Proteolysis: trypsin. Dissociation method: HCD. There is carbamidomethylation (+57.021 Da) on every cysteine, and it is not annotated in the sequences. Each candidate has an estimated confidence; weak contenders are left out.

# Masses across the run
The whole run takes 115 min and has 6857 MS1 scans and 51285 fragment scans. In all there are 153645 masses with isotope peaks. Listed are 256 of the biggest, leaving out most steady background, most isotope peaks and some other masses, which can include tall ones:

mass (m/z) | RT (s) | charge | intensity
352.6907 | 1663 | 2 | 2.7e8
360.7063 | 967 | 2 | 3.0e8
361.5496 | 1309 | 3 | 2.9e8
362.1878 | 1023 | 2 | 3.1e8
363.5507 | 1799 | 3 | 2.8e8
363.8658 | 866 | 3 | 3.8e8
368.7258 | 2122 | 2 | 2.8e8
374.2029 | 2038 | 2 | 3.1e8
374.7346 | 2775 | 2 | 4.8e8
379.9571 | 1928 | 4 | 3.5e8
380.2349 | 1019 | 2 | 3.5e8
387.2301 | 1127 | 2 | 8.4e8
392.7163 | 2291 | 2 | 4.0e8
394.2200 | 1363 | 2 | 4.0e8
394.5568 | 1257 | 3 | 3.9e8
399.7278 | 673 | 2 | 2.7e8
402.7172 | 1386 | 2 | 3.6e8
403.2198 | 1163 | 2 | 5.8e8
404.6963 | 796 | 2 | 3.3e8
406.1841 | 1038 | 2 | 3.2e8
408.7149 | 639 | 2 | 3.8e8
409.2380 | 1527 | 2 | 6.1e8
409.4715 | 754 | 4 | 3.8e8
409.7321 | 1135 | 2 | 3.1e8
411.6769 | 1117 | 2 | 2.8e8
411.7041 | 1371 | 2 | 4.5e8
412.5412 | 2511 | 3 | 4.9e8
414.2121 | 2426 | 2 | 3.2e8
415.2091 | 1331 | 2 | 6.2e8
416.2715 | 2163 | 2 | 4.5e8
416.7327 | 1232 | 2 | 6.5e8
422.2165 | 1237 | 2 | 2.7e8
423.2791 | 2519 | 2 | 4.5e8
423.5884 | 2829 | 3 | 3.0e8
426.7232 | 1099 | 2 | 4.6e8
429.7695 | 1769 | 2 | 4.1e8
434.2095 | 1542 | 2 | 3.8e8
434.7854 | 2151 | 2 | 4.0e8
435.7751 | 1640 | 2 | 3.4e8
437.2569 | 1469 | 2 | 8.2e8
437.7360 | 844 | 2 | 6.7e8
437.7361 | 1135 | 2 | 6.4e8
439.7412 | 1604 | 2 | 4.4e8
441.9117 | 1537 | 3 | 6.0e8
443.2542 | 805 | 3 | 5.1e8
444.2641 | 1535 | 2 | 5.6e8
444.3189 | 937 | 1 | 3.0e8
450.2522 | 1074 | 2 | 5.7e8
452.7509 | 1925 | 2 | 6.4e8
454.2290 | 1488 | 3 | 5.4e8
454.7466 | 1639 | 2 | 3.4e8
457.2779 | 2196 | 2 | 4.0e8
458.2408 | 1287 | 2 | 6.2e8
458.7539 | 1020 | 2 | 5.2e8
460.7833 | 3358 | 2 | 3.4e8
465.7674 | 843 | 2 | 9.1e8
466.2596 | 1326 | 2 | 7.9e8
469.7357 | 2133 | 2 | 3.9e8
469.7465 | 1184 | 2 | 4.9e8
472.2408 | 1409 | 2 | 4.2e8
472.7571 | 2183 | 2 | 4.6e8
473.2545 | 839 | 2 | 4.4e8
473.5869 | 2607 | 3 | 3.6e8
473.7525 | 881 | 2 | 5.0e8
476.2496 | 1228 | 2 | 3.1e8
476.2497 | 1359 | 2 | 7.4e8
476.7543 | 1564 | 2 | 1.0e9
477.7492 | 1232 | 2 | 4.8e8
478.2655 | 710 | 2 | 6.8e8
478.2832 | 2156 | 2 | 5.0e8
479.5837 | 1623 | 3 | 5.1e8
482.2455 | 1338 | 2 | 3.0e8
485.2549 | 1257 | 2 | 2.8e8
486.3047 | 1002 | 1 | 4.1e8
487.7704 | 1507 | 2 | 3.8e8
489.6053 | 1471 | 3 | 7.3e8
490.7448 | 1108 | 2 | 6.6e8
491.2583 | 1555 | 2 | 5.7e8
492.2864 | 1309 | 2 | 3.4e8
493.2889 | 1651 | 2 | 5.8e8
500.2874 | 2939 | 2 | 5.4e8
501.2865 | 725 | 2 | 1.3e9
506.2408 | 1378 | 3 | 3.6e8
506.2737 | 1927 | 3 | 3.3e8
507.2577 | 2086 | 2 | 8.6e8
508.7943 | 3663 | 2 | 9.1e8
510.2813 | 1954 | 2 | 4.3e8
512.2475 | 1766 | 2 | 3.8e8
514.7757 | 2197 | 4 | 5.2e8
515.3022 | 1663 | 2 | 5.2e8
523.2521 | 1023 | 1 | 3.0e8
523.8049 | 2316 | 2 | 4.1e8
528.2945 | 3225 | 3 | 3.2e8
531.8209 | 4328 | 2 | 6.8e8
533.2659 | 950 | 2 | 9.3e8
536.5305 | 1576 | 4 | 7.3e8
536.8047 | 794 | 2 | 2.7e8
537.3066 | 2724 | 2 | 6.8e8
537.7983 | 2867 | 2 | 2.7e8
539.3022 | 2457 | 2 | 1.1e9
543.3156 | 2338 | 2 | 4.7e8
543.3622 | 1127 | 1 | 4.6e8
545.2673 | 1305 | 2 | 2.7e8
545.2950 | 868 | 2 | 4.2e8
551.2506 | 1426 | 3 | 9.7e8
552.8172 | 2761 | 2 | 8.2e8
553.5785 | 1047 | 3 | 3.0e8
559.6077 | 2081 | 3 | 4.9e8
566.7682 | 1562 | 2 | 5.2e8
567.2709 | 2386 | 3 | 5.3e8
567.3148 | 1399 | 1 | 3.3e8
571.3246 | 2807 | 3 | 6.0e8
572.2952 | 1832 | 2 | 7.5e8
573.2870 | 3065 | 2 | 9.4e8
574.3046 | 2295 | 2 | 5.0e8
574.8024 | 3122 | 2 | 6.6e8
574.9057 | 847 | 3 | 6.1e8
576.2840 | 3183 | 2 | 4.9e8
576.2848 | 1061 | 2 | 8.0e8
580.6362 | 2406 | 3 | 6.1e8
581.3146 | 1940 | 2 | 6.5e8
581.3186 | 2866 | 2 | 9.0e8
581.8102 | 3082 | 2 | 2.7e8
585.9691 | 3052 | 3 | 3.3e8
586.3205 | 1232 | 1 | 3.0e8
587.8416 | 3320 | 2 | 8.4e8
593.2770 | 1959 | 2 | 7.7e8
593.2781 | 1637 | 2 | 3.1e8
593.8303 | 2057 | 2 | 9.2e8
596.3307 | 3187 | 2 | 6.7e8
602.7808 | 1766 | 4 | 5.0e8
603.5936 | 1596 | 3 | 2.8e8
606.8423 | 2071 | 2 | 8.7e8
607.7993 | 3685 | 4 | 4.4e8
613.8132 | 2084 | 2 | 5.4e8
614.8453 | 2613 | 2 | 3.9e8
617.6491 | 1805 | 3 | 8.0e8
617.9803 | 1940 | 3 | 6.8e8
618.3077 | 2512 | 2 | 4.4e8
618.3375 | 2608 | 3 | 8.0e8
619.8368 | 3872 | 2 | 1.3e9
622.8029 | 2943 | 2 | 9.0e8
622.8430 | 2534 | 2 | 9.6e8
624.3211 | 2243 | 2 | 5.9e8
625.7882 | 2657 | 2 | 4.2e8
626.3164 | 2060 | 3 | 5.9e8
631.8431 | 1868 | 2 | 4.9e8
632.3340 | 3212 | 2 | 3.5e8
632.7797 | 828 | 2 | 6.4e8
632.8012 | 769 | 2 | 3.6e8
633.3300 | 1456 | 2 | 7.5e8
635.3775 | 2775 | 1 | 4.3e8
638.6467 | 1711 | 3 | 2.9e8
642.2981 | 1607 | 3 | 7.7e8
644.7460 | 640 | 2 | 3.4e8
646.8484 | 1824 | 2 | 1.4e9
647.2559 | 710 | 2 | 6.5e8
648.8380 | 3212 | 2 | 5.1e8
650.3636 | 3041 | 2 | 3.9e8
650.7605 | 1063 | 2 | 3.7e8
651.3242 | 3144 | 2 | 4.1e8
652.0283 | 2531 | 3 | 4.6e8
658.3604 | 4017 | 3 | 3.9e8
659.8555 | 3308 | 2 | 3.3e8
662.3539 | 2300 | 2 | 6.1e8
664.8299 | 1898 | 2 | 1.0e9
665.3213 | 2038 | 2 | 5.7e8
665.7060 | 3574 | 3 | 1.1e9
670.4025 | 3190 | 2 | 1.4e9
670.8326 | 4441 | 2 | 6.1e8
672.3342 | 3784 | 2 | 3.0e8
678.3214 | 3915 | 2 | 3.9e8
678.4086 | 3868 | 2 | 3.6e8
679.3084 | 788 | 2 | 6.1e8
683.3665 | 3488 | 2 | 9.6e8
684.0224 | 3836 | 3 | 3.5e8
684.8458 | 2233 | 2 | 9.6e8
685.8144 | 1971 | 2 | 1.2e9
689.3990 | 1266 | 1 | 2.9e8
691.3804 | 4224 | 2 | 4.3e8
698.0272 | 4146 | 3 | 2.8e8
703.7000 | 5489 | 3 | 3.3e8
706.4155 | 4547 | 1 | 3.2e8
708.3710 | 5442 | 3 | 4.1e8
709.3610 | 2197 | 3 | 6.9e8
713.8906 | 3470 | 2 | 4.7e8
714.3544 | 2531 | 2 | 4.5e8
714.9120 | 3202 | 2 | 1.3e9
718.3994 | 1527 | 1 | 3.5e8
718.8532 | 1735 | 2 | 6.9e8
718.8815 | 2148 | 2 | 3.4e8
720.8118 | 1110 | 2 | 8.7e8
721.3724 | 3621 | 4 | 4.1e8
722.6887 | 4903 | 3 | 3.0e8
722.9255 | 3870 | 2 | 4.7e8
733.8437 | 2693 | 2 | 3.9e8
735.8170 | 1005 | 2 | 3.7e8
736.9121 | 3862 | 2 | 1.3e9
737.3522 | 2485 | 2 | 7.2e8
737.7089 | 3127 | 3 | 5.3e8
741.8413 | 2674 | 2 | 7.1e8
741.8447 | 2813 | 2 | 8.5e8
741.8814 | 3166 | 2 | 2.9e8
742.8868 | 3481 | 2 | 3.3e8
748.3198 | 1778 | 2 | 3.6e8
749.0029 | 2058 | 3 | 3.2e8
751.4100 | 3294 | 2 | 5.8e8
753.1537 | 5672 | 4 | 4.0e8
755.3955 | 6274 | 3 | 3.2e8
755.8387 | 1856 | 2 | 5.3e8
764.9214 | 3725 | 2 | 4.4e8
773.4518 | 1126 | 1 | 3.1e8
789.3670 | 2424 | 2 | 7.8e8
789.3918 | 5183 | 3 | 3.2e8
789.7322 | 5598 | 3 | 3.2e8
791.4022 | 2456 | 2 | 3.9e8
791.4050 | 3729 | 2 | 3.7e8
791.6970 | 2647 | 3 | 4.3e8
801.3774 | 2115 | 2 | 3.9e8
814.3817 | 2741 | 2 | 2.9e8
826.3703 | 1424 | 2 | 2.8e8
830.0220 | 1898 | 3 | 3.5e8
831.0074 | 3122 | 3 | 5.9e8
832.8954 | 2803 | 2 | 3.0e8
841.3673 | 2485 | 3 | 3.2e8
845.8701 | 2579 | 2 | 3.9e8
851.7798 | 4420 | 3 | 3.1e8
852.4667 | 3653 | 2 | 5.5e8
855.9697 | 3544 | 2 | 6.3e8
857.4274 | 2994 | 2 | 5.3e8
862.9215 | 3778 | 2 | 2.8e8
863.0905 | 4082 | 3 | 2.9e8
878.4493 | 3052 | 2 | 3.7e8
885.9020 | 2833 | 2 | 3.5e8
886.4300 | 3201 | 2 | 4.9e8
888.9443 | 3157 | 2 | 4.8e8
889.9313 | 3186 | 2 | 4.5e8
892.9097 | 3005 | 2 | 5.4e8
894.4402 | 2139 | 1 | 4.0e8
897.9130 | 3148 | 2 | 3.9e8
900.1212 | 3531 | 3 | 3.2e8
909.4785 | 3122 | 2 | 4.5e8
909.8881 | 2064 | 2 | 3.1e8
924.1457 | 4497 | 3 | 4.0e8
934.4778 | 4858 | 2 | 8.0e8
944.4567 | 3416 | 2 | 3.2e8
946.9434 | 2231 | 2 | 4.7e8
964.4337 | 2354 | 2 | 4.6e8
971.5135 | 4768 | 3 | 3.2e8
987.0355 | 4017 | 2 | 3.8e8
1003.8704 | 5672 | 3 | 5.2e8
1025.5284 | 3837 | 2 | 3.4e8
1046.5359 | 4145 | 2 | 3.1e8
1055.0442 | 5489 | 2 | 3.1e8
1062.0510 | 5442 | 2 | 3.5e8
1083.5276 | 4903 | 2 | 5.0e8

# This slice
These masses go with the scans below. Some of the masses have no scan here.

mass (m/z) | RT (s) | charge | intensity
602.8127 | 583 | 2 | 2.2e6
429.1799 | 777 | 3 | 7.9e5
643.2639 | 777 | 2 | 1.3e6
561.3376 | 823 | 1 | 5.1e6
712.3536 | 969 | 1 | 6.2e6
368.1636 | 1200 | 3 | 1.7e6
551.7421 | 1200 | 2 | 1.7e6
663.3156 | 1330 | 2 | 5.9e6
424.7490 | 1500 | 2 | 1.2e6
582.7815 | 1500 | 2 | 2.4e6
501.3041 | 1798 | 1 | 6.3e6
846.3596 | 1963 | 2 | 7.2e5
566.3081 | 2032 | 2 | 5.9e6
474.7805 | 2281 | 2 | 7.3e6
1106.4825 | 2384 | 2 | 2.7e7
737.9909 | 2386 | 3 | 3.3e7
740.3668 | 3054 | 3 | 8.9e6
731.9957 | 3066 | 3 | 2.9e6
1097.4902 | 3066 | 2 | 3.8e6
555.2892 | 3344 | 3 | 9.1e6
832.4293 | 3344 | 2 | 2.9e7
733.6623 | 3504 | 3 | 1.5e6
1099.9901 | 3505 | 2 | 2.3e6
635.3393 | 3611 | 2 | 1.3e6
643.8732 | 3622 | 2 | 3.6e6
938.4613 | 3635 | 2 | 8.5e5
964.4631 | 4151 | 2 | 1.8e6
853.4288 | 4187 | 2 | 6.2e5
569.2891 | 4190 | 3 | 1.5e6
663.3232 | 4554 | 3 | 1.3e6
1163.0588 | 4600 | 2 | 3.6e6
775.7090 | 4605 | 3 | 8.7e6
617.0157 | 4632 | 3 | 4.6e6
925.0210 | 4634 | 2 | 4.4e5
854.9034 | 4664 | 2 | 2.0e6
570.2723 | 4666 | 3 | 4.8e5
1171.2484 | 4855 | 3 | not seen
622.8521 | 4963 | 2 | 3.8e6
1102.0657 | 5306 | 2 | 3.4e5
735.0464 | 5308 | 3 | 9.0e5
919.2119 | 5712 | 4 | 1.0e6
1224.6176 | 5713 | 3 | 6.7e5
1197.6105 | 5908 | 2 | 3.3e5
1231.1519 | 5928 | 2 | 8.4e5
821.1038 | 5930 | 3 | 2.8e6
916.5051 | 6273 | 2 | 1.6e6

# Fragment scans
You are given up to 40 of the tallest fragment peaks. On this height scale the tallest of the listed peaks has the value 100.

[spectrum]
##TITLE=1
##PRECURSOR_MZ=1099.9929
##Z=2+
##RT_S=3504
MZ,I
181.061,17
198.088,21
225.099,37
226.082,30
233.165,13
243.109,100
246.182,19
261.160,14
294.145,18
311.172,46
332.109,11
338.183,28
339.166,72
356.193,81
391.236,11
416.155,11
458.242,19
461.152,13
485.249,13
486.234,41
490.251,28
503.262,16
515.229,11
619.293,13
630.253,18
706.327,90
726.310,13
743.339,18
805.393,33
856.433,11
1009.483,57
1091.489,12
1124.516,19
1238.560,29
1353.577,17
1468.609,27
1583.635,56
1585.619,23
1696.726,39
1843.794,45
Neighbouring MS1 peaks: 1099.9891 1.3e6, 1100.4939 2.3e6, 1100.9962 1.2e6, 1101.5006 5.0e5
Fragment annotation: 246.182 [y2], 490.251 [y4], 619.293 [y5], 706.327 [y6], 805.393 [y7], 1009.483 [y9], 1124.516 [y10], 1238.560 [y11], 1353.577 [y12], 1468.609 [y13], 1583.635 [y14], 1696.726 [y15], 1843.794 [y16], 243.109 [b2], 356.193 [b3], 503.262 [b4], 225.099 [b2-H2O], 226.082 [b2-NH3], 338.183 [b3-H2O], 339.166 [b3-NH3], 485.249 [b4-H2O], 486.234 [b4-NH3], 233.165 [internal IF-CO], 261.160 [internal IF], 332.109 [internal SED], 461.152 [internal SEDE]
Hits:
1. QNIFLDDDNDGFVSEDEVK [0.99]

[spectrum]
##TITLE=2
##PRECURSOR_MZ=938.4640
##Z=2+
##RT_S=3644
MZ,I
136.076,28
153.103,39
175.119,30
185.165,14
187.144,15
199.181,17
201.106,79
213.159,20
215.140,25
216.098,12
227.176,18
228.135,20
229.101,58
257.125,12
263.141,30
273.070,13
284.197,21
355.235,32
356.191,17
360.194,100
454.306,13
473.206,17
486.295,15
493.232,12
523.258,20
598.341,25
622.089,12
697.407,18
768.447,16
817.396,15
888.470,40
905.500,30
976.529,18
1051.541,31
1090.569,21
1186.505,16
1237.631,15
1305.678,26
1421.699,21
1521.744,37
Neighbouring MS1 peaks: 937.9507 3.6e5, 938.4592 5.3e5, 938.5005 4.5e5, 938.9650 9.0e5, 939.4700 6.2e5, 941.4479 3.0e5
Fragment annotation: 263.141 [y2], 360.194 [y3], 523.258 [y4], 213.159 [b2], 284.197 [b3], 355.235 [b4], 454.306 [b5], 185.165 [a2], 356.191 [internal AAVN], 136.076 [immonium Y]
Hits:
1. LVAAVNPSNNCNVYPML [0.90]

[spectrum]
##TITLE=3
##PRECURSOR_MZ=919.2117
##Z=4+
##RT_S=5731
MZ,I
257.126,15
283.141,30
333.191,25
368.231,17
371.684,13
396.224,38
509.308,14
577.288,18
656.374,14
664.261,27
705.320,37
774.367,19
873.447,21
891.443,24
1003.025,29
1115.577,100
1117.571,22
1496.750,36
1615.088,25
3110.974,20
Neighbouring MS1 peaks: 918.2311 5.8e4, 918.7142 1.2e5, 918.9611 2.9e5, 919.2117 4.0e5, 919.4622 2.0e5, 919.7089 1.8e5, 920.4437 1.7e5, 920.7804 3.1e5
Fragment annotation: 333.191 [y2], 705.320 [y6], 1115.577 [y10], 1496.750 [y13], 1003.025 [y18 2+], 257.126 [b3], 891.443 [b9], 774.367 [b8-H2O], 283.141 [internal PQG], 396.224 [internal GIPQ], 509.308 [internal PQGLI]
Hits:
1. AGQFVSMAVPSDGSYGIPQGLIFSFPVTIEGGEWK as its M+2 isotope [0.60]
2. another sequence or form [0.40]

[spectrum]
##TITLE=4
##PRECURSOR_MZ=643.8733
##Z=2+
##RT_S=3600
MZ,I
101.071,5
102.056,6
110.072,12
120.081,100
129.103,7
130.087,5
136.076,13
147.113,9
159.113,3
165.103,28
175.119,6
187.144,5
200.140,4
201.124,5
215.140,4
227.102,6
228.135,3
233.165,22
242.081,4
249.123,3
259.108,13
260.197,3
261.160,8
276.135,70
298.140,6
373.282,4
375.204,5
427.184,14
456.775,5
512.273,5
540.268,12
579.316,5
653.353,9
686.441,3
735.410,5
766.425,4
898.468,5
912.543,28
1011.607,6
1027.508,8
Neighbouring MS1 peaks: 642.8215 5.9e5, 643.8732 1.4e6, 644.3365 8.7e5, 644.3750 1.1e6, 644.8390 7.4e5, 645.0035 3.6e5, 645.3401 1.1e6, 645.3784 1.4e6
Fragment annotation: 147.113 [y1], 260.197 [y2], 373.282 [y3], 686.441 [y6], 912.543 [y8], 456.775 [y8 2+], 1011.607 [y9], 276.135 [b2], 375.204 [b3], 129.103 [y1-H2O], 130.087 [y1-NH3], 259.108 [b2-NH3], 200.140 [internal QV-CO], 227.102 [internal PE], 228.135 [internal QV], 298.140 [internal PEA], 427.184 [internal PEAE], 540.268 [internal PEAEI], 653.353 [internal PEAEIL], 101.071 [immonium Q], 102.056 [immonium E], 120.081 [immonium F]
Hits:
1. FQVPEAEILLK [0.99]

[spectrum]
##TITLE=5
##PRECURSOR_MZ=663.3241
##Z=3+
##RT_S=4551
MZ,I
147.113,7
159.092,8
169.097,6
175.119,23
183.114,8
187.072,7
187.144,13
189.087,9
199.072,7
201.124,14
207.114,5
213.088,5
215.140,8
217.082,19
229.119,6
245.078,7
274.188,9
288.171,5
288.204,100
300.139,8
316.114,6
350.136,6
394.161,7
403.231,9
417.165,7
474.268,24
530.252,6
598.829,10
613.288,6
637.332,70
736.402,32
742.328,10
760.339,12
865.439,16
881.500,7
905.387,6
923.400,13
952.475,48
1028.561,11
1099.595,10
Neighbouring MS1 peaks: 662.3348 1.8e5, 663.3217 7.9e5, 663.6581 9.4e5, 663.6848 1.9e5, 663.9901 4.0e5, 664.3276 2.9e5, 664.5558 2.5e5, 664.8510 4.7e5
Fragment annotation: 175.119 [y1], 288.204 [y2], 403.231 [y3], 474.268 [y4], 637.332 [y5], 736.402 [y6], 865.439 [y7], 952.475 [y8], 215.140 [b2], 530.252 [b5], 760.339 [b7], 923.400 [b8], 613.288 [b6-H2O], 742.328 [b7-H2O], 905.387 [b8-H2O], 187.144 [a2], 183.114 [internal IS-H2O], 187.072 [internal AD], 189.087 [internal TD-CO], 199.072 [internal TD-H2O], 201.124 [internal IS], 217.082 [internal TD], 229.119 [internal EV], 245.078 [internal DE], 316.114 [internal DEA], 350.136 [internal YAD], 394.161 [internal TEY], 417.165 [internal TDEA]
Hits:
1. LTDEATEYISEVYADIR [0.99]

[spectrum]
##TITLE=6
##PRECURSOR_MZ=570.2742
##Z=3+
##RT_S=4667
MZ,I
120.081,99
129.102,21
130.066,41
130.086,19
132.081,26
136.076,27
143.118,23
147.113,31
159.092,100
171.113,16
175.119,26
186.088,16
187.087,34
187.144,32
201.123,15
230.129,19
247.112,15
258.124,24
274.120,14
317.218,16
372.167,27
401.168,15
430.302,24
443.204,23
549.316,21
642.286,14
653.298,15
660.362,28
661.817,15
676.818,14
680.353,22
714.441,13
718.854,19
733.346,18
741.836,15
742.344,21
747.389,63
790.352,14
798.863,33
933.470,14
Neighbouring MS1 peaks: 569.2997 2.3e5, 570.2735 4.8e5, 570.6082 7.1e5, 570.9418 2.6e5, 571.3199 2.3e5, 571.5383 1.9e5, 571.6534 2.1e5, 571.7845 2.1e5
Fragment annotation: 147.113 [y1], 317.218 [y3], 430.302 [y4], 660.362 [y6], 747.389 [y7], 933.470 [y8], 258.124 [b2], 372.167 [b3], 443.204 [b4], 129.102 [y1-H2O], 130.086 [y1-NH3], 230.129 [a2], 143.118 [internal LG-CO], 171.113 [internal LG], 186.088 [internal NA], 274.120 [internal WS], 401.168 [internal DDLG], 120.081 [immonium F], 159.092 [immonium W]
Hits:
1. AWNAFADWSDDLGIK [0.99]

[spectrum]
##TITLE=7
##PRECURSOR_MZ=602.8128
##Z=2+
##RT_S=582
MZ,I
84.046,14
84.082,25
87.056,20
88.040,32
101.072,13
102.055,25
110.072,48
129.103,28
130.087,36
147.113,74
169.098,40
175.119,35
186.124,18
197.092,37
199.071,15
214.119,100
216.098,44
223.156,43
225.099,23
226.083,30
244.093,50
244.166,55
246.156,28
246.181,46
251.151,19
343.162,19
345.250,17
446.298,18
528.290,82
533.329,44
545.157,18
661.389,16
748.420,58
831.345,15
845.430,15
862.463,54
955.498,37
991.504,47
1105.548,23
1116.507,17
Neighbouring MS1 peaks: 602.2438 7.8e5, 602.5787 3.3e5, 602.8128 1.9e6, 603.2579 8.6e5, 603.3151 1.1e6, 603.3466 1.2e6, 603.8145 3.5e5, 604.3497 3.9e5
Fragment annotation: 147.113 [y1], 246.181 [y2], 345.250 [y3], 446.298 [y4], 533.329 [y5], 661.389 [y6], 748.420 [y7], 862.463 [y8], 991.504 [y9], 1105.548 [y10], 214.119 [b2], 343.162 [b3], 129.103 [y1-H2O], 130.087 [y1-NH3], 845.430 [y8-NH3], 197.092 [b2-NH3], 186.124 [a2], 216.098 [internal SQ], 226.083 [internal NE-H2O], 244.093 [internal NE], 84.046 [immonium E-H2O], 84.082 [immonium K-NH3], 87.056 [immonium N], 101.072 [immonium Q], 102.055 [immonium E]
Hits:
1. VNENSQSTVVK [0.99]

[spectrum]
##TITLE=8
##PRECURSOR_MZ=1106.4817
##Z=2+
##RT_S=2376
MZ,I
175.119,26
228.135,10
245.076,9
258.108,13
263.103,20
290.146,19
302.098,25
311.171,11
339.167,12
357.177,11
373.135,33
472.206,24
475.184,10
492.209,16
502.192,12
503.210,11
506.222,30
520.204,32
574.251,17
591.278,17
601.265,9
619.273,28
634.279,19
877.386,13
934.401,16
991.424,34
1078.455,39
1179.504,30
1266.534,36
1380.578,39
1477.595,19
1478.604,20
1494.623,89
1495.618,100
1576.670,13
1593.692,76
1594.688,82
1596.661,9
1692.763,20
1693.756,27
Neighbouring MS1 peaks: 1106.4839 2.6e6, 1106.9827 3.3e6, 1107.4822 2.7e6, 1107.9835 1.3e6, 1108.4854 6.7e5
Fragment annotation: 175.119 [y1], 290.146 [y2], 506.222 [y4], 634.279 [y5], 877.386 [y7], 934.401 [y8], 991.424 [y9], 1078.455 [y10], 1179.504 [y11], 1266.534 [y12], 1380.578 [y13], 1494.623 [y14], 1593.692 [y15], 1692.763 [y16], 263.103 [b2], 520.204 [b5], 619.273 [b6], 1477.595 [y14-NH3], 1576.670 [y15-NH3], 502.192 [b5-H2O], 601.265 [b6-H2O], 492.209 [a5], 591.278 [a6], 228.135 [internal GAV], 245.076 [internal DE], 258.108 [internal EGA], 302.098 [internal DEG], 357.177 [internal EGAV], 373.135 [internal DEGA], 1478.604 [y14-NH3 iso1], 1495.618 [y14 iso1], 1594.688 [y15 iso1], 1693.756 [y16 iso1]
Hits:
1. FDEGAVVNNSTSGGGWQSEDR [0.99]

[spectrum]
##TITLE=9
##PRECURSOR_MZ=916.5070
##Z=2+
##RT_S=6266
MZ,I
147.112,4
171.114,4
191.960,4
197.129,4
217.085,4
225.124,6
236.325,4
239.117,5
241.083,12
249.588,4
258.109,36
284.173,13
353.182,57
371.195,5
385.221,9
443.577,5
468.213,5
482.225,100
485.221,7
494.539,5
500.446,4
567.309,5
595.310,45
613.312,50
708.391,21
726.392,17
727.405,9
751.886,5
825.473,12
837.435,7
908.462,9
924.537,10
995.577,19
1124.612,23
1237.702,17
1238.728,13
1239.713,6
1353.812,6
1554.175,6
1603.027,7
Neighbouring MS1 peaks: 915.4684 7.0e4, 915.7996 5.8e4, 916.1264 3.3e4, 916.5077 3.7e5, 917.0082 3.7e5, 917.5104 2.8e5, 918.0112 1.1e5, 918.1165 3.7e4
Fragment annotation: 147.112 [y1], 284.173 [y2], 385.221 [y3], 613.312 [y5], 726.392 [y6], 825.473 [y7], 924.537 [y8], 995.577 [y9], 1124.612 [y10], 1237.702 [y11], 225.124 [b2], 353.182 [b3], 482.225 [b4], 595.310 [b5], 708.391 [b6], 837.435 [b7], 908.462 [b8], 197.129 [a2], 171.114 [internal AV], 258.109 [internal QE], 371.195 [internal IQE]
Hits:
1. [-17.0265]-QIQELIEAVVLPMTHK [0.99]

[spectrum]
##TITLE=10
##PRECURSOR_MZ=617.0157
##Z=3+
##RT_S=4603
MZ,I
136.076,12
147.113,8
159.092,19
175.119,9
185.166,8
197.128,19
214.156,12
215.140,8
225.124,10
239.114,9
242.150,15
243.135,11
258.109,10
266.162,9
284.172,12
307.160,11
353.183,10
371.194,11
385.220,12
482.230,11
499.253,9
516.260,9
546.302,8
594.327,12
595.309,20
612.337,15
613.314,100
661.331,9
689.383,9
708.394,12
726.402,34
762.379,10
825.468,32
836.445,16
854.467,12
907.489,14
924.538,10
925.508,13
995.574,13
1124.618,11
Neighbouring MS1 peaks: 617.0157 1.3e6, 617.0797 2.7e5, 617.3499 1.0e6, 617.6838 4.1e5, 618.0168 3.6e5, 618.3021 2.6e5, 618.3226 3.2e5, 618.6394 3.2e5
Compared with scan 9, this peptide measures about 17.03 Da heavier. Shared peaks include scan 9's y2, y3, y5, y6, y7, y8, y9 and y10. Shifted by that mass: that scan's b2 to 242.150, b4 to 499.253, b5 to 612.337, b7 to 854.467, b8 to 925.508.
Fragment annotation: 147.113 [y1], 284.172 [y2], 385.220 [y3], 516.260 [y4], 613.314 [y5], 307.160 [y5 2+], 726.402 [y6], 825.468 [y7], 924.538 [y8], 995.574 [y9], 1124.618 [y10], 242.150 [b2], 499.253 [b4], 612.337 [b5], 854.467 [b7], 925.508 [b8], 266.162 [y2-H2O], 225.124 [b2-NH3], 353.183 [b3-NH3], 482.230 [b4-NH3], 594.327 [b5-H2O], 595.309 [b5-NH3], 708.394 [b6-NH3], 836.445 [b7-H2O], 907.489 [b8-H2O], 214.156 [a2], 215.140 [internal EL-CO], 239.114 [internal TH], 243.135 [internal EL], 258.109 [internal QE], 371.194 [internal IQE]
Hits:
1. QIQELIEAVVLPMTHK [0.99]

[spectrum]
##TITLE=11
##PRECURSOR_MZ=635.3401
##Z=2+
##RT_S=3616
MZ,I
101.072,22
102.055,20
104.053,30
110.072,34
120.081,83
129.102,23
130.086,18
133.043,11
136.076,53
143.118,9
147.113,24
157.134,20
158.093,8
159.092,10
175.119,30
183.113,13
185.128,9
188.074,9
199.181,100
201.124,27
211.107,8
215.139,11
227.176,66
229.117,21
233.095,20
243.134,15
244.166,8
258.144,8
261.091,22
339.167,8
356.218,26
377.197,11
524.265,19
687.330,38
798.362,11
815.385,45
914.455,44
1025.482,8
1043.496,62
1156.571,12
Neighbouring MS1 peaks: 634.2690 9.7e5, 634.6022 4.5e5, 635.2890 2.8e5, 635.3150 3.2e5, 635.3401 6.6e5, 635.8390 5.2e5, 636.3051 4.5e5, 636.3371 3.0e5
Fragment annotation: 175.119 [y1], 377.197 [y3], 524.265 [y4], 687.330 [y5], 815.385 [y6], 914.455 [y7], 1043.496 [y8], 1156.571 [y9], 227.176 [b2], 356.218 [b3], 158.093 [y1-NH3], 798.362 [y6-NH3], 1025.482 [y8-H2O], 199.181 [a2], 201.124 [internal EV-CO], 211.107 [internal EV-H2O], 215.139 [internal LE-CO], 229.117 [internal EV], 243.134 [internal LE], 101.072 [immonium Q], 102.055 [immonium E], 104.053 [immonium M], 120.081 [immonium F], 136.076 [immonium Y]
Hits:
1. LLEVQYFMAR [0.99]

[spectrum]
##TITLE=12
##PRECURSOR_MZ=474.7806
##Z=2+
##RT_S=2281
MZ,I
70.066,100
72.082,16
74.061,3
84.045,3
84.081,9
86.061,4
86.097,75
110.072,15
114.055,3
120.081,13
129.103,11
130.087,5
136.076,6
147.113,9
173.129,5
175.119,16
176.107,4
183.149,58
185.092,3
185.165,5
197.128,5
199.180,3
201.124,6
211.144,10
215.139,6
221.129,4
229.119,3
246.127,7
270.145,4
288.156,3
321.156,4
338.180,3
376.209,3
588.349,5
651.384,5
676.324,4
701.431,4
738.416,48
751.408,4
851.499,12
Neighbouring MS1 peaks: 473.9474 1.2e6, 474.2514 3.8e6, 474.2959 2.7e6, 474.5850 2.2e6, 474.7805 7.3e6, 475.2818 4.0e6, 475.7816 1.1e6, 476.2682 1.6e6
Fragment annotation: 175.119 [y1], 338.180 [y2], 651.384 [y5], 738.416 [y6], 851.499 [y7], 211.144 [b2], 321.156 [y2-NH3], 183.149 [a2], 173.129 [internal IS-CO], 201.124 [internal IS], 270.145 [internal ISS-H2O], 288.156 [internal ISS], 70.066 [immonium P], 86.097 [immonium L/I], 136.076 [immonium Y]
Hits:
1. PISSLIYR [0.98]

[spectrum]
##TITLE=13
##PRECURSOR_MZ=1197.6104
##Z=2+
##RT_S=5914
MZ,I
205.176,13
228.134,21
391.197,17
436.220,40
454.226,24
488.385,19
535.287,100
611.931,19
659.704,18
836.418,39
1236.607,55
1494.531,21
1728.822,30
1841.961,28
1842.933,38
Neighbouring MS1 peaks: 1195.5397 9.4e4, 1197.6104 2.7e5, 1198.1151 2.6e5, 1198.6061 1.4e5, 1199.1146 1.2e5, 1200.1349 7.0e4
Fragment annotation: 836.418 [y7], 1236.607 [y11], 1728.822 [y15], 454.226 [b4], 436.220 [b4-H2O], 535.287 [b5-H2O], 228.134 [internal LN]
Hits:
1. EPLNVLESYLGTLEFDAIENK [0.60]
2. another sequence or form [0.40]

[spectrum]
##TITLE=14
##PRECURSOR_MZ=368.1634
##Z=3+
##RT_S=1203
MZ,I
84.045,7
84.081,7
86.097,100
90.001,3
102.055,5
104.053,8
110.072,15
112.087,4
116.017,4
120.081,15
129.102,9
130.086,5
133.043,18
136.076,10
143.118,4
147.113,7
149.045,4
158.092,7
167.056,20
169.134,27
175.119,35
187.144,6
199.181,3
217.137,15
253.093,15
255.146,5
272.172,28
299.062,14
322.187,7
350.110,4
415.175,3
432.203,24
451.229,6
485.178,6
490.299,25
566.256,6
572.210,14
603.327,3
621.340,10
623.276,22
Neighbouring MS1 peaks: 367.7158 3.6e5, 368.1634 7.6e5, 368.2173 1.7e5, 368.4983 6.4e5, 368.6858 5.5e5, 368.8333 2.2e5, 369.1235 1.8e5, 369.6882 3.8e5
Fragment annotation: 175.119 [y1], 272.172 [y2], 432.203 [y3], 253.093 [b2], 572.210 [b5], 158.092 [y1-NH3], 255.146 [y2-NH3], 415.175 [y3-NH3], 350.110 [b3-H2O], 110.072 [immonium H], 112.087 [immonium R-NH3], 120.081 [immonium F], 133.043 [immonium C(cam)]
Hits:
1. DHDFGVCPR [0.99]

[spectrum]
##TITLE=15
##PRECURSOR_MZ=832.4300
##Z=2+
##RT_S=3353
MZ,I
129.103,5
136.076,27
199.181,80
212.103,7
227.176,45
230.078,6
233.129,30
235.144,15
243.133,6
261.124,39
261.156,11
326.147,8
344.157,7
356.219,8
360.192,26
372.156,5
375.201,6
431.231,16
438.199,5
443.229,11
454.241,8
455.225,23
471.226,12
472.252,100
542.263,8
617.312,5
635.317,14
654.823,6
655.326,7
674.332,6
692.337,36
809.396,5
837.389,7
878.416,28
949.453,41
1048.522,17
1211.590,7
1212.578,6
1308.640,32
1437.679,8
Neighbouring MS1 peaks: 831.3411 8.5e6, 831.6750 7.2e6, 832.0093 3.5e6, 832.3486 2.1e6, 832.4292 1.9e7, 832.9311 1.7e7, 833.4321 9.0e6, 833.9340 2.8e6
Fragment annotation: 261.156 [y2], 375.201 [y3], 472.252 [y4], 635.317 [y5], 692.337 [y6], 878.416 [y7], 949.453 [y8], 1048.522 [y9], 1211.590 [y10], 1308.640 [y11], 654.823 [y11 2+], 1437.679 [y12], 227.176 [b2], 356.219 [b3], 129.103 [y1-H2O], 454.241 [y4-H2O], 455.225 [y4-NH3], 199.181 [a2], 212.103 [internal PN], 233.129 [internal PY-CO], 243.133 [internal IE], 261.124 [internal PY], 326.147 [internal PNN], 360.192 [internal PYV], 431.231 [internal PYVA], 617.312 [internal PYVAW], 674.332 [internal PYVAWG], 136.076 [immonium Y], 655.326 [y11 2+ iso1]
Hits:
1. IIEPYVAWGYPNNK [0.99]

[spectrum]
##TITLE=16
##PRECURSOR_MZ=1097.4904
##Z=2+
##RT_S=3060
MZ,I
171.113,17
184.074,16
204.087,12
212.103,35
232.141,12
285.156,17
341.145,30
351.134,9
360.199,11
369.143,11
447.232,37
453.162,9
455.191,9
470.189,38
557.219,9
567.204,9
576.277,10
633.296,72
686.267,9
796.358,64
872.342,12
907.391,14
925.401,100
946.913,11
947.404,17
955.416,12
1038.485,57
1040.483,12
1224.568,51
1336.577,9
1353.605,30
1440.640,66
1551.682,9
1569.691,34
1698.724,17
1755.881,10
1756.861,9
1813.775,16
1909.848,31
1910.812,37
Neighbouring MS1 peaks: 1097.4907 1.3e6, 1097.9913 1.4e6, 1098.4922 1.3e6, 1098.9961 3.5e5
Fragment annotation: 232.141 [y2], 360.199 [y3], 447.232 [y4], 576.277 [y5], 633.296 [y6], 796.358 [y7], 925.401 [y8], 1038.485 [y9], 1224.568 [y10], 1353.605 [y11], 1440.640 [y12], 1569.691 [y13], 1698.724 [y14], 955.416 [y16 2+], 171.113 [b2], 285.156 [b3], 907.391 [y8-H2O], 1336.577 [y11-NH3], 1551.682 [y13-H2O], 212.103 [internal NP], 341.145 [internal PNE], 455.191 [internal NPNE], 470.189 [internal PNEE], 557.219 [internal PNEES], 686.267 [internal PNEESE]
Hits:
1. AVNPNEESEWIEYGESQGR [0.99]

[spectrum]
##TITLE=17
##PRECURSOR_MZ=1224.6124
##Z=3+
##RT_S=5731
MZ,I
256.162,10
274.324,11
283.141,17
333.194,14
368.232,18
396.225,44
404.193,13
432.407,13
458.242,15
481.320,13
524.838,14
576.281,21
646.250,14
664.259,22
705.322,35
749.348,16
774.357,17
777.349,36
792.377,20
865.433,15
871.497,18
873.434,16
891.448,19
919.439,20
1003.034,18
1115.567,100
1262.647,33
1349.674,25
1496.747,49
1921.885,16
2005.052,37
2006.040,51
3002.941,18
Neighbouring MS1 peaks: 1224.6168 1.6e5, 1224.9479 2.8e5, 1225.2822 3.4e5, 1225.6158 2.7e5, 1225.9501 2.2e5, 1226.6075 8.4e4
Fragment annotation: 333.194 [y2], 576.281 [y5], 705.322 [y6], 1115.567 [y10], 1262.647 [y11], 1349.674 [y12], 1496.747 [y13], 2005.052 [y18], 1003.034 [y18 2+], 404.193 [b4], 792.377 [b8], 891.448 [b9], 774.357 [b8-H2O], 873.434 [b9-H2O], 283.141 [internal PQG], 396.225 [internal GIPQ], 2006.040 [y18 iso1]
Hits:
1. AGQFVSMAVPSDGSYGIPQGLIFSFPVTIEGGEWK [0.90]

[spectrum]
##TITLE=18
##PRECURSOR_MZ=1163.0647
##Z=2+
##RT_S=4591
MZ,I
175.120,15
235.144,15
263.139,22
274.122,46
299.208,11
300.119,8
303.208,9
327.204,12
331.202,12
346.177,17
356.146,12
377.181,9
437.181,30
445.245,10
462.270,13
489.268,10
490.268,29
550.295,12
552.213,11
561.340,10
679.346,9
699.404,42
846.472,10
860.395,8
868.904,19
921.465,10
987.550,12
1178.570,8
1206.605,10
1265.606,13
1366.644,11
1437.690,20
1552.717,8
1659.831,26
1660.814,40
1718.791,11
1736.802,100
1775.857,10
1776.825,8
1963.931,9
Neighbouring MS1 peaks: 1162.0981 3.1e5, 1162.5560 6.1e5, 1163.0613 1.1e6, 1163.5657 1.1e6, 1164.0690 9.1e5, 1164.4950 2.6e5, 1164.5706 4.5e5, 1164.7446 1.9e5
Fragment annotation: 175.120 [y1], 550.295 [y4], 679.346 [y5], 921.465 [y7], 1178.570 [y9], 1265.606 [y10], 1366.644 [y11], 1437.690 [y12], 1552.717 [y13], 1736.802 [y15], 868.904 [y15 2+], 1963.931 [y18], 263.139 [b2], 1718.791 [y15-H2O], 860.395 [y15-NH3 2+], 235.144 [a2], 300.119 [internal PSD], 327.204 [internal VGGL], 377.181 [internal YVGG]
Hits:
1. VYVGGLPSDATSQELEEIFDR [0.99]

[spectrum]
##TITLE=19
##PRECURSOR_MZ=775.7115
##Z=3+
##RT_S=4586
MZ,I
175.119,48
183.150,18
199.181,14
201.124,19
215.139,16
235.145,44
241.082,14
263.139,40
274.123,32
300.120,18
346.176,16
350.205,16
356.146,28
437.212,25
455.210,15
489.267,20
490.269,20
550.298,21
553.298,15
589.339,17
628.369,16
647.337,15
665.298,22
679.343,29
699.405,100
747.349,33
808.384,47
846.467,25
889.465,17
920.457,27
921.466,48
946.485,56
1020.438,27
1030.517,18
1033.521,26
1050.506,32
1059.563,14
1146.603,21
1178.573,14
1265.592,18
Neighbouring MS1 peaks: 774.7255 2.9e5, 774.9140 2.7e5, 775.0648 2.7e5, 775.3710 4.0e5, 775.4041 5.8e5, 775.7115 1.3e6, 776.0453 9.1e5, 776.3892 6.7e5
The same neutral mass as scan 18, in a different charge state and at about the same time. Recurring here: scan 18's b2, y1, y4, y5, y7, y9 and y10.
Fragment annotation: 175.119 [y1], 437.212 [y3], 550.298 [y4], 679.343 [y5], 808.384 [y6], 921.466 [y7], 1050.506 [y8], 1178.573 [y9], 1265.592 [y10], 263.139 [b2], 589.339 [b6], 235.145 [a2], 300.120 [internal PSD]
Hits:
1. VYVGGLPSDATSQELEEIFDR [0.99]
Probably mixed in: LCYLDPEEVEETFPIDNLK, 3+, precursor 775.37. Ions: 274.123 [b2], 489.267 [y4], 665.298 [b5], 699.405 [y6], 846.467 [y7], 1020.438 [b8]

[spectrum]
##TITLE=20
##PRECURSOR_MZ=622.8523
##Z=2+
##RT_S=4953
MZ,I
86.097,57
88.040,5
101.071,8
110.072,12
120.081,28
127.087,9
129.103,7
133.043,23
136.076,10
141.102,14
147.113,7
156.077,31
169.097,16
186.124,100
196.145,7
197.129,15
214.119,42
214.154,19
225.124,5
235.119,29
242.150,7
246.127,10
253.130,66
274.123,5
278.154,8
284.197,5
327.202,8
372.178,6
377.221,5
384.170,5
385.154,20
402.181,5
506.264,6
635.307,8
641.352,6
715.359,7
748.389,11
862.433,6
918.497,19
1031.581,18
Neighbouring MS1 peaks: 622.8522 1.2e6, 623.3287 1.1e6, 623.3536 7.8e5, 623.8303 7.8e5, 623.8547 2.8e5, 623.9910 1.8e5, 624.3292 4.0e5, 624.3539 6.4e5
Fragment annotation: 147.113 [y1], 278.154 [y2], 377.221 [y3], 506.264 [y4], 635.307 [y5], 748.389 [y6], 918.497 [y8], 1031.581 [y9], 214.119 [b2], 327.202 [b3], 129.103 [y1-H2O], 186.124 [a2], 284.197 [internal LGI], 372.178 [internal IEE], 86.097 [immonium L/I]
Hits:
1. NVLGIIEEVMK [0.99]

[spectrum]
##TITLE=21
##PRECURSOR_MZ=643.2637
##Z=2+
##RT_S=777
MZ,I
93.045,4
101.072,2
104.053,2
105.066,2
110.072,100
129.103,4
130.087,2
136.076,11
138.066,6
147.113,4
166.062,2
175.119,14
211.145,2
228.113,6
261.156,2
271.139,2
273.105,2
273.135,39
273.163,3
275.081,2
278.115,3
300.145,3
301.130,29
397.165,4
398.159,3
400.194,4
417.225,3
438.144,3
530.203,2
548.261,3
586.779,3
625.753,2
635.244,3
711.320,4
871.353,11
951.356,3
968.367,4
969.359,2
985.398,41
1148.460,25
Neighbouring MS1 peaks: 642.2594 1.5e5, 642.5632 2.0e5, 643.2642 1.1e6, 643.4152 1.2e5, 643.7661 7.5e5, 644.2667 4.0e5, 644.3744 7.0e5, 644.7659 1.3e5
Fragment annotation: 175.119 [y1], 417.225 [y3], 548.261 [y4], 711.320 [y5], 871.353 [y6], 985.398 [y7], 1148.460 [y8], 301.130 [b2], 400.194 [y3-NH3], 968.367 [y7-NH3], 397.165 [b3-H2O], 273.135 [a2], 275.081 [internal NC], 278.115 [internal YN], 438.144 [internal YNC], 101.072 [immonium Q], 104.053 [immonium M], 110.072 [immonium H], 136.076 [immonium Y]
Hits:
1. HYNCYMNQR [0.99]

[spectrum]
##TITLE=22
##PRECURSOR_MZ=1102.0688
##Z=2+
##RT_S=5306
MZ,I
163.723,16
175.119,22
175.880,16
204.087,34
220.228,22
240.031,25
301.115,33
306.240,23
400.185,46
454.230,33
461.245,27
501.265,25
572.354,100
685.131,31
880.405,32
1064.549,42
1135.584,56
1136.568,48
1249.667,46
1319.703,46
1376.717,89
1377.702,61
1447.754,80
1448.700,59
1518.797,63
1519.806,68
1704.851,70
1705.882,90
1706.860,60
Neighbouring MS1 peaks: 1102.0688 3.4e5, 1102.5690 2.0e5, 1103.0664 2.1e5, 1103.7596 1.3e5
Fragment annotation: 175.119 [y1], 572.354 [y6], 1064.549 [y10], 1135.584 [y11], 1319.703 [y13], 1376.717 [y14], 1447.754 [y15], 1518.797 [y16], 1704.851 [y17], 400.185 [b4], 301.115 [internal GEN], 1519.806 [y16 iso1]
Hits:
1. VGENVWAAGAIATFEDGVLGAR [0.90]

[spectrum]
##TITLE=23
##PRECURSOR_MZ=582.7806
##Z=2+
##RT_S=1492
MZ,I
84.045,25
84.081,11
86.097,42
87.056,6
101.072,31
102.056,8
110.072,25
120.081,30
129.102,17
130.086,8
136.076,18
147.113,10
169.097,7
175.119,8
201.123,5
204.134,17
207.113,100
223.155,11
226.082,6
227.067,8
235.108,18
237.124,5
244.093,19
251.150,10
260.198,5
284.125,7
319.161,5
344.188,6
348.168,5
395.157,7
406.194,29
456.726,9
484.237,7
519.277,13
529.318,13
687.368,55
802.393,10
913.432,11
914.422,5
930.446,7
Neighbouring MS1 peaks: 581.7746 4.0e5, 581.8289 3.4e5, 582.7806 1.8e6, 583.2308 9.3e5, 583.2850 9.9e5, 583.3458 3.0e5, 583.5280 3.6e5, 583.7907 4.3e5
Fragment annotation: 147.113 [y1], 204.134 [y2], 319.161 [y3], 406.194 [y4], 519.277 [y5], 687.368 [y7], 344.188 [y7 2+], 802.393 [y8], 930.446 [y9], 235.108 [b2], 129.102 [y1-H2O], 130.086 [y1-NH3], 913.432 [y9-NH3], 456.726 [y9-H2O 2+], 207.113 [a2], 169.097 [internal PA], 201.123 [internal IS], 244.093 [internal QD], 284.125 [internal DPA], 484.237 [internal PAISD], 84.045 [immonium Q-NH3], 84.081 [immonium K-NH3], 86.097 [immonium L/I], 101.072 [immonium Q], 120.081 [immonium F]
Hits:
1. SFQDPAISDGK [0.99]

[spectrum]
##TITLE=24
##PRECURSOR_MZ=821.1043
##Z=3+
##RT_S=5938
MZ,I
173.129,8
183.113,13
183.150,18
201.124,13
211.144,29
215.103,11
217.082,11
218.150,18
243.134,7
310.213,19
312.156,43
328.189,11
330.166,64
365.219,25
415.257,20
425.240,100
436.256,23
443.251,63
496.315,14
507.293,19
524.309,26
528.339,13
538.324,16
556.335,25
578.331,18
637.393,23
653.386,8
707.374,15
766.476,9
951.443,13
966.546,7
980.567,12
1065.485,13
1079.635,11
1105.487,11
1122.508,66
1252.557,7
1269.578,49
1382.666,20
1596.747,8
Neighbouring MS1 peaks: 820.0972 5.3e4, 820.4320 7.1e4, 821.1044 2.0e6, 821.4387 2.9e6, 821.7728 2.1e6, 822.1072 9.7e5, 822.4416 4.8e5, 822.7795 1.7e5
Fragment annotation: 218.150 [y2], 365.219 [y3], 183.113 [y3 2+], 436.256 [y4], 507.293 [y5], 578.331 [y6], 707.374 [y7], 951.443 [y9], 1065.485 [y10], 1122.508 [y11], 1269.578 [y12], 1382.666 [y13], 1596.747 [y15], 201.124 [b2], 330.166 [b3], 443.251 [b4], 556.335 [b5], 653.386 [b6], 766.476 [b7], 980.567 [b9], 1079.635 [b10], 1105.487 [y11-NH3], 1252.557 [y12-NH3], 312.156 [b3-H2O], 425.240 [b4-H2O], 538.324 [b5-H2O], 173.129 [a2], 415.257 [a4], 528.339 [a5], 183.150 [internal IP-CO], 211.144 [internal IP], 215.103 [internal VD], 217.082 [internal SE], 243.134 [internal EI], 310.213 [internal PLV], 328.189 [internal LVD], 524.309 [internal PLVDV], 637.393 [internal PLVDVL]
Hits:
1. LSEIIPLVDVLFGNEDEAAAFAK [0.99]

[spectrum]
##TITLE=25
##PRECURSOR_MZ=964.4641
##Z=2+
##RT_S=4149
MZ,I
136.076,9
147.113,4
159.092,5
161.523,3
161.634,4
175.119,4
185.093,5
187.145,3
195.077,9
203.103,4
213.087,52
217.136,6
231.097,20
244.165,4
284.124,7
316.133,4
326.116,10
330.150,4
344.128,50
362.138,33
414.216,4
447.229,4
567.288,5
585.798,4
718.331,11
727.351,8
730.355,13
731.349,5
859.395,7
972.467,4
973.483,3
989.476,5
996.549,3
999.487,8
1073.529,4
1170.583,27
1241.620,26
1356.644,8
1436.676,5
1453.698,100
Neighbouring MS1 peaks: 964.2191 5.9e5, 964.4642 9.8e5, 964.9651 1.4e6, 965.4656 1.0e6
Fragment annotation: 175.119 [y1], 567.288 [y5], 730.355 [y6], 859.395 [y7], 1073.529 [y9], 1170.583 [y10], 585.798 [y10 2+], 1241.620 [y11], 1356.644 [y12], 1453.698 [y13], 727.351 [y13 2+], 231.097 [b2], 362.138 [b3], 1436.676 [y13-NH3], 213.087 [b2-H2O], 344.128 [b3-H2O], 203.103 [a2], 284.124 [internal PDA], 136.076 [immonium Y]
Hits:
1. ETMIPDAPTLEYFTSGR [0.99]

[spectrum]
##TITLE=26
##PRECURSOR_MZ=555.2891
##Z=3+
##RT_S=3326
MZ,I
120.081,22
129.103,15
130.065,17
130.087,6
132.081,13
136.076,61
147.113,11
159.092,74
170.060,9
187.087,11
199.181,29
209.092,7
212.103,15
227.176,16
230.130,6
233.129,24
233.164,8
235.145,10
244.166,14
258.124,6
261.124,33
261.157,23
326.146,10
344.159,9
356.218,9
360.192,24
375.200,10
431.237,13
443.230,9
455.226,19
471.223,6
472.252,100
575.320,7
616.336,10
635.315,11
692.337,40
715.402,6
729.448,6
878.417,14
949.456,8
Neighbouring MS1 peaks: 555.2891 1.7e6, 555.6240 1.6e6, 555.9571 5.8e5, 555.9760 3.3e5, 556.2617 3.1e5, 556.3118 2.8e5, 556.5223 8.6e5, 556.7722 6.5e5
Same neutral mass as scan 15, at another charge and at about the same time. Recurring here: that scan's b3, y2, y3, y4, y5, y6, y7 and y8.
Fragment annotation: 147.113 [y1], 261.157 [y2], 375.200 [y3], 472.252 [y4], 635.315 [y5], 692.337 [y6], 878.417 [y7], 949.456 [y8], 227.176 [b2], 356.218 [b3], 616.336 [b5], 715.402 [b6], 129.103 [y1-H2O], 130.087 [y1-NH3], 455.226 [y4-NH3], 199.181 [a2], 212.103 [internal PN], 230.130 [internal AW-CO], 233.129 [internal PY-CO], 258.124 [internal AW], 261.124 [internal PY], 326.146 [internal PNN], 360.192 [internal PYV], 136.076 [immonium Y], 159.092 [immonium W]
Hits:
1. IIEPYVAWGYPNNK [0.99]

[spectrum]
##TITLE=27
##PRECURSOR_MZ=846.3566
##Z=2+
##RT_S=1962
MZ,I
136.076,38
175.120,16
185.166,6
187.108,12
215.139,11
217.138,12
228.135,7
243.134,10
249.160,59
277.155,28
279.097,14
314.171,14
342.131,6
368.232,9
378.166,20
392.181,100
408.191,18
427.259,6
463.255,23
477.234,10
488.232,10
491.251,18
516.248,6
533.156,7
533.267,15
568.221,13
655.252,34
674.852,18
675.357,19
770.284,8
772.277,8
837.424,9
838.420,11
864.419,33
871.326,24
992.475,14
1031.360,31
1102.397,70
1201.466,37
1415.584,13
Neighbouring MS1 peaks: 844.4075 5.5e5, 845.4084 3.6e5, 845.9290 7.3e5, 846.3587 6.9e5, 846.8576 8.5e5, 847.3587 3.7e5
Fragment annotation: 408.191 [y3], 568.221 [y4], 655.252 [y5], 770.284 [y6], 871.326 [y7], 1031.360 [y8], 1102.397 [y9], 1201.466 [y10], 277.155 [b2], 392.181 [b3], 491.251 [b4], 249.160 [a2], 463.255 [a4], 279.097 [internal YD], 314.171 [internal DVV], 378.166 [internal YDV], 477.234 [internal YDVV], 136.076 [immonium Y]
Hits:
1. LYDVVACTDSCCTK [0.99]

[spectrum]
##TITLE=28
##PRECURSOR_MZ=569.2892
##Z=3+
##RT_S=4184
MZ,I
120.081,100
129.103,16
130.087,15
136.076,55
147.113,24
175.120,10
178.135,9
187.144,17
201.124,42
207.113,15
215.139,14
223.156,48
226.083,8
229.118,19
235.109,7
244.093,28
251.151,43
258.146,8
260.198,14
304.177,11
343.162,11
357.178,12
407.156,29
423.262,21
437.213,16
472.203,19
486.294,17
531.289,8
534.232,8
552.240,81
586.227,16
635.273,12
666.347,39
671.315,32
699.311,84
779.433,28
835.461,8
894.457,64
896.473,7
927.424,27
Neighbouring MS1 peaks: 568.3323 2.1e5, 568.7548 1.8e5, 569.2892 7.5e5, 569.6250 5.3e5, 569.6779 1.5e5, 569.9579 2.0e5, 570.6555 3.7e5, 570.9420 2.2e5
Fragment annotation: 147.113 [y1], 260.198 [y2], 423.262 [y3], 666.347 [y5], 779.433 [y6], 894.457 [y7], 251.151 [b2], 437.213 [b4], 552.240 [b5], 699.311 [b6], 927.424 [b8], 129.103 [y1-H2O], 130.087 [y1-NH3], 304.177 [b3-H2O], 534.232 [b5-H2O], 223.156 [a2], 671.315 [a6], 201.124 [internal LD-CO], 226.083 [internal NE-H2O], 229.118 [internal LD], 244.093 [internal NE], 343.162 [internal DIN], 357.178 [internal INE], 407.156 [internal NEY], 472.203 [internal DINE], 120.081 [immonium F], 136.076 [immonium Y]
Hits:
1. HIADDFLDINEYLK [0.99]

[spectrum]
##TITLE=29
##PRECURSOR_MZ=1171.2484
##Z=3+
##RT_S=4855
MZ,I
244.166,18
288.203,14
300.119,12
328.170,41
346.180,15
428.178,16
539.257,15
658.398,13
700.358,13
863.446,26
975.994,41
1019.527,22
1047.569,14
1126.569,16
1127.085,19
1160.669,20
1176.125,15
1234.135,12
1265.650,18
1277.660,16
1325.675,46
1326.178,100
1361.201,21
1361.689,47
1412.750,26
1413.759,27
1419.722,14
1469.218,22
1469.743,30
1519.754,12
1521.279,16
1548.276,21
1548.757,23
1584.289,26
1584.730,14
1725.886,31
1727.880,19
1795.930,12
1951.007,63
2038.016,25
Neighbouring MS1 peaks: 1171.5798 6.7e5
Fragment annotation: 288.203 [y2], 658.398 [y5], 1047.569 [y8], 1160.669 [y9], 1412.750 [y11], 1725.886 [y14], 863.446 [y14 2+], 1951.007 [y16], 975.994 [y16 2+], 2038.016 [y17], 1019.527 [y17 2+], 1126.569 [y19 2+], 1176.125 [y20 2+], 1325.675 [y23 2+], 1361.201 [y24 2+], 1469.218 [y26 2+], 1519.754 [y27 2+], 346.180 [b3], 1548.276 [b29 2+], 328.170 [b3-H2O], 300.119 [internal PSD], 1326.178 [y23 2+ iso1], 1413.759 [y11 iso1]
Hits:
1. MTIAGTTDAPSDVTLSPQPTDHDIEFILQEIR [0.99]

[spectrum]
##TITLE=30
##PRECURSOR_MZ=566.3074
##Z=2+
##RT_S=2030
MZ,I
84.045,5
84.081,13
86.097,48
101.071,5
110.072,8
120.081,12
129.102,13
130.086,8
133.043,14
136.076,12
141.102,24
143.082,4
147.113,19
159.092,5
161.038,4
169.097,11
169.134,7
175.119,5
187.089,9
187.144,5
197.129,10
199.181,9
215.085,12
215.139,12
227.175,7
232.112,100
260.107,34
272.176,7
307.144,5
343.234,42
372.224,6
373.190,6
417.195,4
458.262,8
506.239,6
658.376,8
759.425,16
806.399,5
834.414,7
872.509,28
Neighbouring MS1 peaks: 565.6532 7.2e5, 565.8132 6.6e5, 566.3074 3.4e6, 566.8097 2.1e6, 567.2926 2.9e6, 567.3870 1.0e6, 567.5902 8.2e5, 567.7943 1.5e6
Fragment annotation: 147.113 [y1], 343.234 [y3], 458.262 [y4], 658.376 [y6], 759.425 [y7], 872.509 [y8], 260.107 [b2], 373.190 [b3], 129.102 [y1-H2O], 130.086 [y1-NH3], 133.043 [a1], 232.112 [a2], 169.134 [internal PV-CO], 187.144 [internal LT-CO], 197.129 [internal PV], 215.139 [internal LT], 417.195 [internal TTVD], 84.081 [immonium K-NH3], 86.097 [immonium L/I]
Hits:
1. CVLTTVDPVK [0.99]

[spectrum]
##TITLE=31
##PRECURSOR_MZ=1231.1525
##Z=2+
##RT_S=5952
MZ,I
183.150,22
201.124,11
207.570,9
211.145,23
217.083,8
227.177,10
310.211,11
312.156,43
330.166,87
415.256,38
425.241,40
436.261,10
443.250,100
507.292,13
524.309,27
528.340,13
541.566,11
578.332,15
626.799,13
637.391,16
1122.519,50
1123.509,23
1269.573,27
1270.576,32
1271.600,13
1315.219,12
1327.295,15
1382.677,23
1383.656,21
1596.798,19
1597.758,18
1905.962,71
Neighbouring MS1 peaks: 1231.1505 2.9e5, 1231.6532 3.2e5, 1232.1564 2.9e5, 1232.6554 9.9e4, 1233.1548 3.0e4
The same neutral mass as scan 24, at another charge and at about the same time. The peaks in common include scan 24's b3, b4, y4, y5, y6, y11, y12 and y13.
Fragment annotation: 436.261 [y4], 507.292 [y5], 578.332 [y6], 1122.519 [y11], 1269.573 [y12], 1382.677 [y13], 1905.962 [y18], 201.124 [b2], 330.166 [b3], 443.250 [b4], 312.156 [b3-H2O], 425.241 [b4-H2O], 415.256 [a4], 183.150 [internal IP-CO], 211.145 [internal IP], 217.083 [internal SE], 227.177 [internal II], 310.211 [internal PLV], 524.309 [internal PLVDV], 637.391 [internal PLVDVL], 1270.576 [y12 iso1]
Hits:
1. LSEIIPLVDVLFGNEDEAAAFAK [0.90]

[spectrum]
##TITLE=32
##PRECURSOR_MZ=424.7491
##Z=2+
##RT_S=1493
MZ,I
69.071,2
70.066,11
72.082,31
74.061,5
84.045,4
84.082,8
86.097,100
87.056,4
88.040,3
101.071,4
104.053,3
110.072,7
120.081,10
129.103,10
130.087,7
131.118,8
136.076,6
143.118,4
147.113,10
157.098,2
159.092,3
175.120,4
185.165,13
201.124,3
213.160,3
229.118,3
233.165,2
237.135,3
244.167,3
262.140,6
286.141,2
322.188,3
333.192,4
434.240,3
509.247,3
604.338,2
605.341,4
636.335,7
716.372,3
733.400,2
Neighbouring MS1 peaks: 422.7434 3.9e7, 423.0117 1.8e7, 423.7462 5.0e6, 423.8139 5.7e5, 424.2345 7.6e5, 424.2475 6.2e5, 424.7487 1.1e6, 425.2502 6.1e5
Fragment annotation: 147.113 [y1], 333.192 [y2], 434.240 [y3], 636.335 [y5], 213.160 [b2], 129.103 [y1-H2O], 130.087 [y1-NH3], 185.165 [a2], 72.082 [immonium V], 74.061 [immonium T], 84.082 [immonium K-NH3], 86.097 [immonium L/I], 159.092 [immonium W]
Hits:
1. VLTTTWK [0.95]

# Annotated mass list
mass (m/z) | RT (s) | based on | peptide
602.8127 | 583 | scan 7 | VNENSQSTVVK
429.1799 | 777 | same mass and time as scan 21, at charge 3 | HYNCYMNQR
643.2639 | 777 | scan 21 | HYNCYMNQR
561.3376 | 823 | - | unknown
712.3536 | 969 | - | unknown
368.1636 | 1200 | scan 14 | DHDFGVCPR
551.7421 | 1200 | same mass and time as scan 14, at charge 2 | DHDFGVCPR
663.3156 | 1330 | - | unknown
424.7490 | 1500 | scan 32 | VLTTTWK
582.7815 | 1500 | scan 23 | SFQDPAISDGK
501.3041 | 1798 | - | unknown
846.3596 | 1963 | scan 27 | LYDVVACTDSCCTK
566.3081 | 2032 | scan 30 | CVLTTVDPVK
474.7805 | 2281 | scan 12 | PISSLIYR
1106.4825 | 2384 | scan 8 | FDEGAVVNNSTSGGGWQSEDR
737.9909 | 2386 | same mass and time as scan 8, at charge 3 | FDEGAVVNNSTSGGGWQSEDR
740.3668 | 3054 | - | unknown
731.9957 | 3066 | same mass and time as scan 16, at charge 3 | AVNPNEESEWIEYGESQGR
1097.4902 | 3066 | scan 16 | AVNPNEESEWIEYGESQGR
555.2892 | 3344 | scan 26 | IIEPYVAWGYPNNK
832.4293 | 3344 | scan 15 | IIEPYVAWGYPNNK
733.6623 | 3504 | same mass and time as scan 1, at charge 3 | QNIFLDDDNDGFVSEDEVK
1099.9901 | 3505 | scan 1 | QNIFLDDDNDGFVSEDEVK
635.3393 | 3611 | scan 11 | LLEVQYFMAR
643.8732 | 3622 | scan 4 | FQVPEAEILLK
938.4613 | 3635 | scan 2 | LVAAVNPSNNCNVYPML
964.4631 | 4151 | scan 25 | ETMIPDAPTLEYFTSGR
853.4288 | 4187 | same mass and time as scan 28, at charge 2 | HIADDFLDINEYLK
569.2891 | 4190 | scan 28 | HIADDFLDINEYLK
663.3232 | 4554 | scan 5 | LTDEATEYISEVYADIR
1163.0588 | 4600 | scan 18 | VYVGGLPSDATSQELEEIFDR
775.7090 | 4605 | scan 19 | VYVGGLPSDATSQELEEIFDR
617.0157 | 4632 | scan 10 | QIQELIEAVVLPMTHK
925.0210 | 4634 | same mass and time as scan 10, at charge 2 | QIQELIEAVVLPMTHK
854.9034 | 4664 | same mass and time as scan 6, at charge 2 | AWNAFADWSDDLGIK
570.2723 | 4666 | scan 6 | AWNAFADWSDDLGIK
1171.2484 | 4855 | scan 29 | MTIAGTTDAPSDVTLSPQPTDHDIEFILQEIR
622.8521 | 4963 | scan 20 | NVLGIIEEVMK
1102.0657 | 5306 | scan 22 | VGENVWAAGAIATFEDGVLGAR
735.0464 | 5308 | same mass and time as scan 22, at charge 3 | VGENVWAAGAIATFEDGVLGAR
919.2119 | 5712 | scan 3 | AGQFVSMAVPSDGSYGIPQGLIFSFPVTIEGGEWK as its M+2 isotope (uncertain)
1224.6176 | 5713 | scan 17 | AGQFVSMAVPSDGSYGIPQGLIFSFPVTIEGGEWK
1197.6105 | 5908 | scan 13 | EPLNVLESYLGTLEFDAIENK (uncertain)
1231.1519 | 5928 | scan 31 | LSEIIPLVDVLFGNEDEAAAFAK
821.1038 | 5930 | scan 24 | LSEIIPLVDVLFGNEDEAAAFAK
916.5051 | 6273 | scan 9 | [-17.0265]-QIQELIEAVVLPMTHK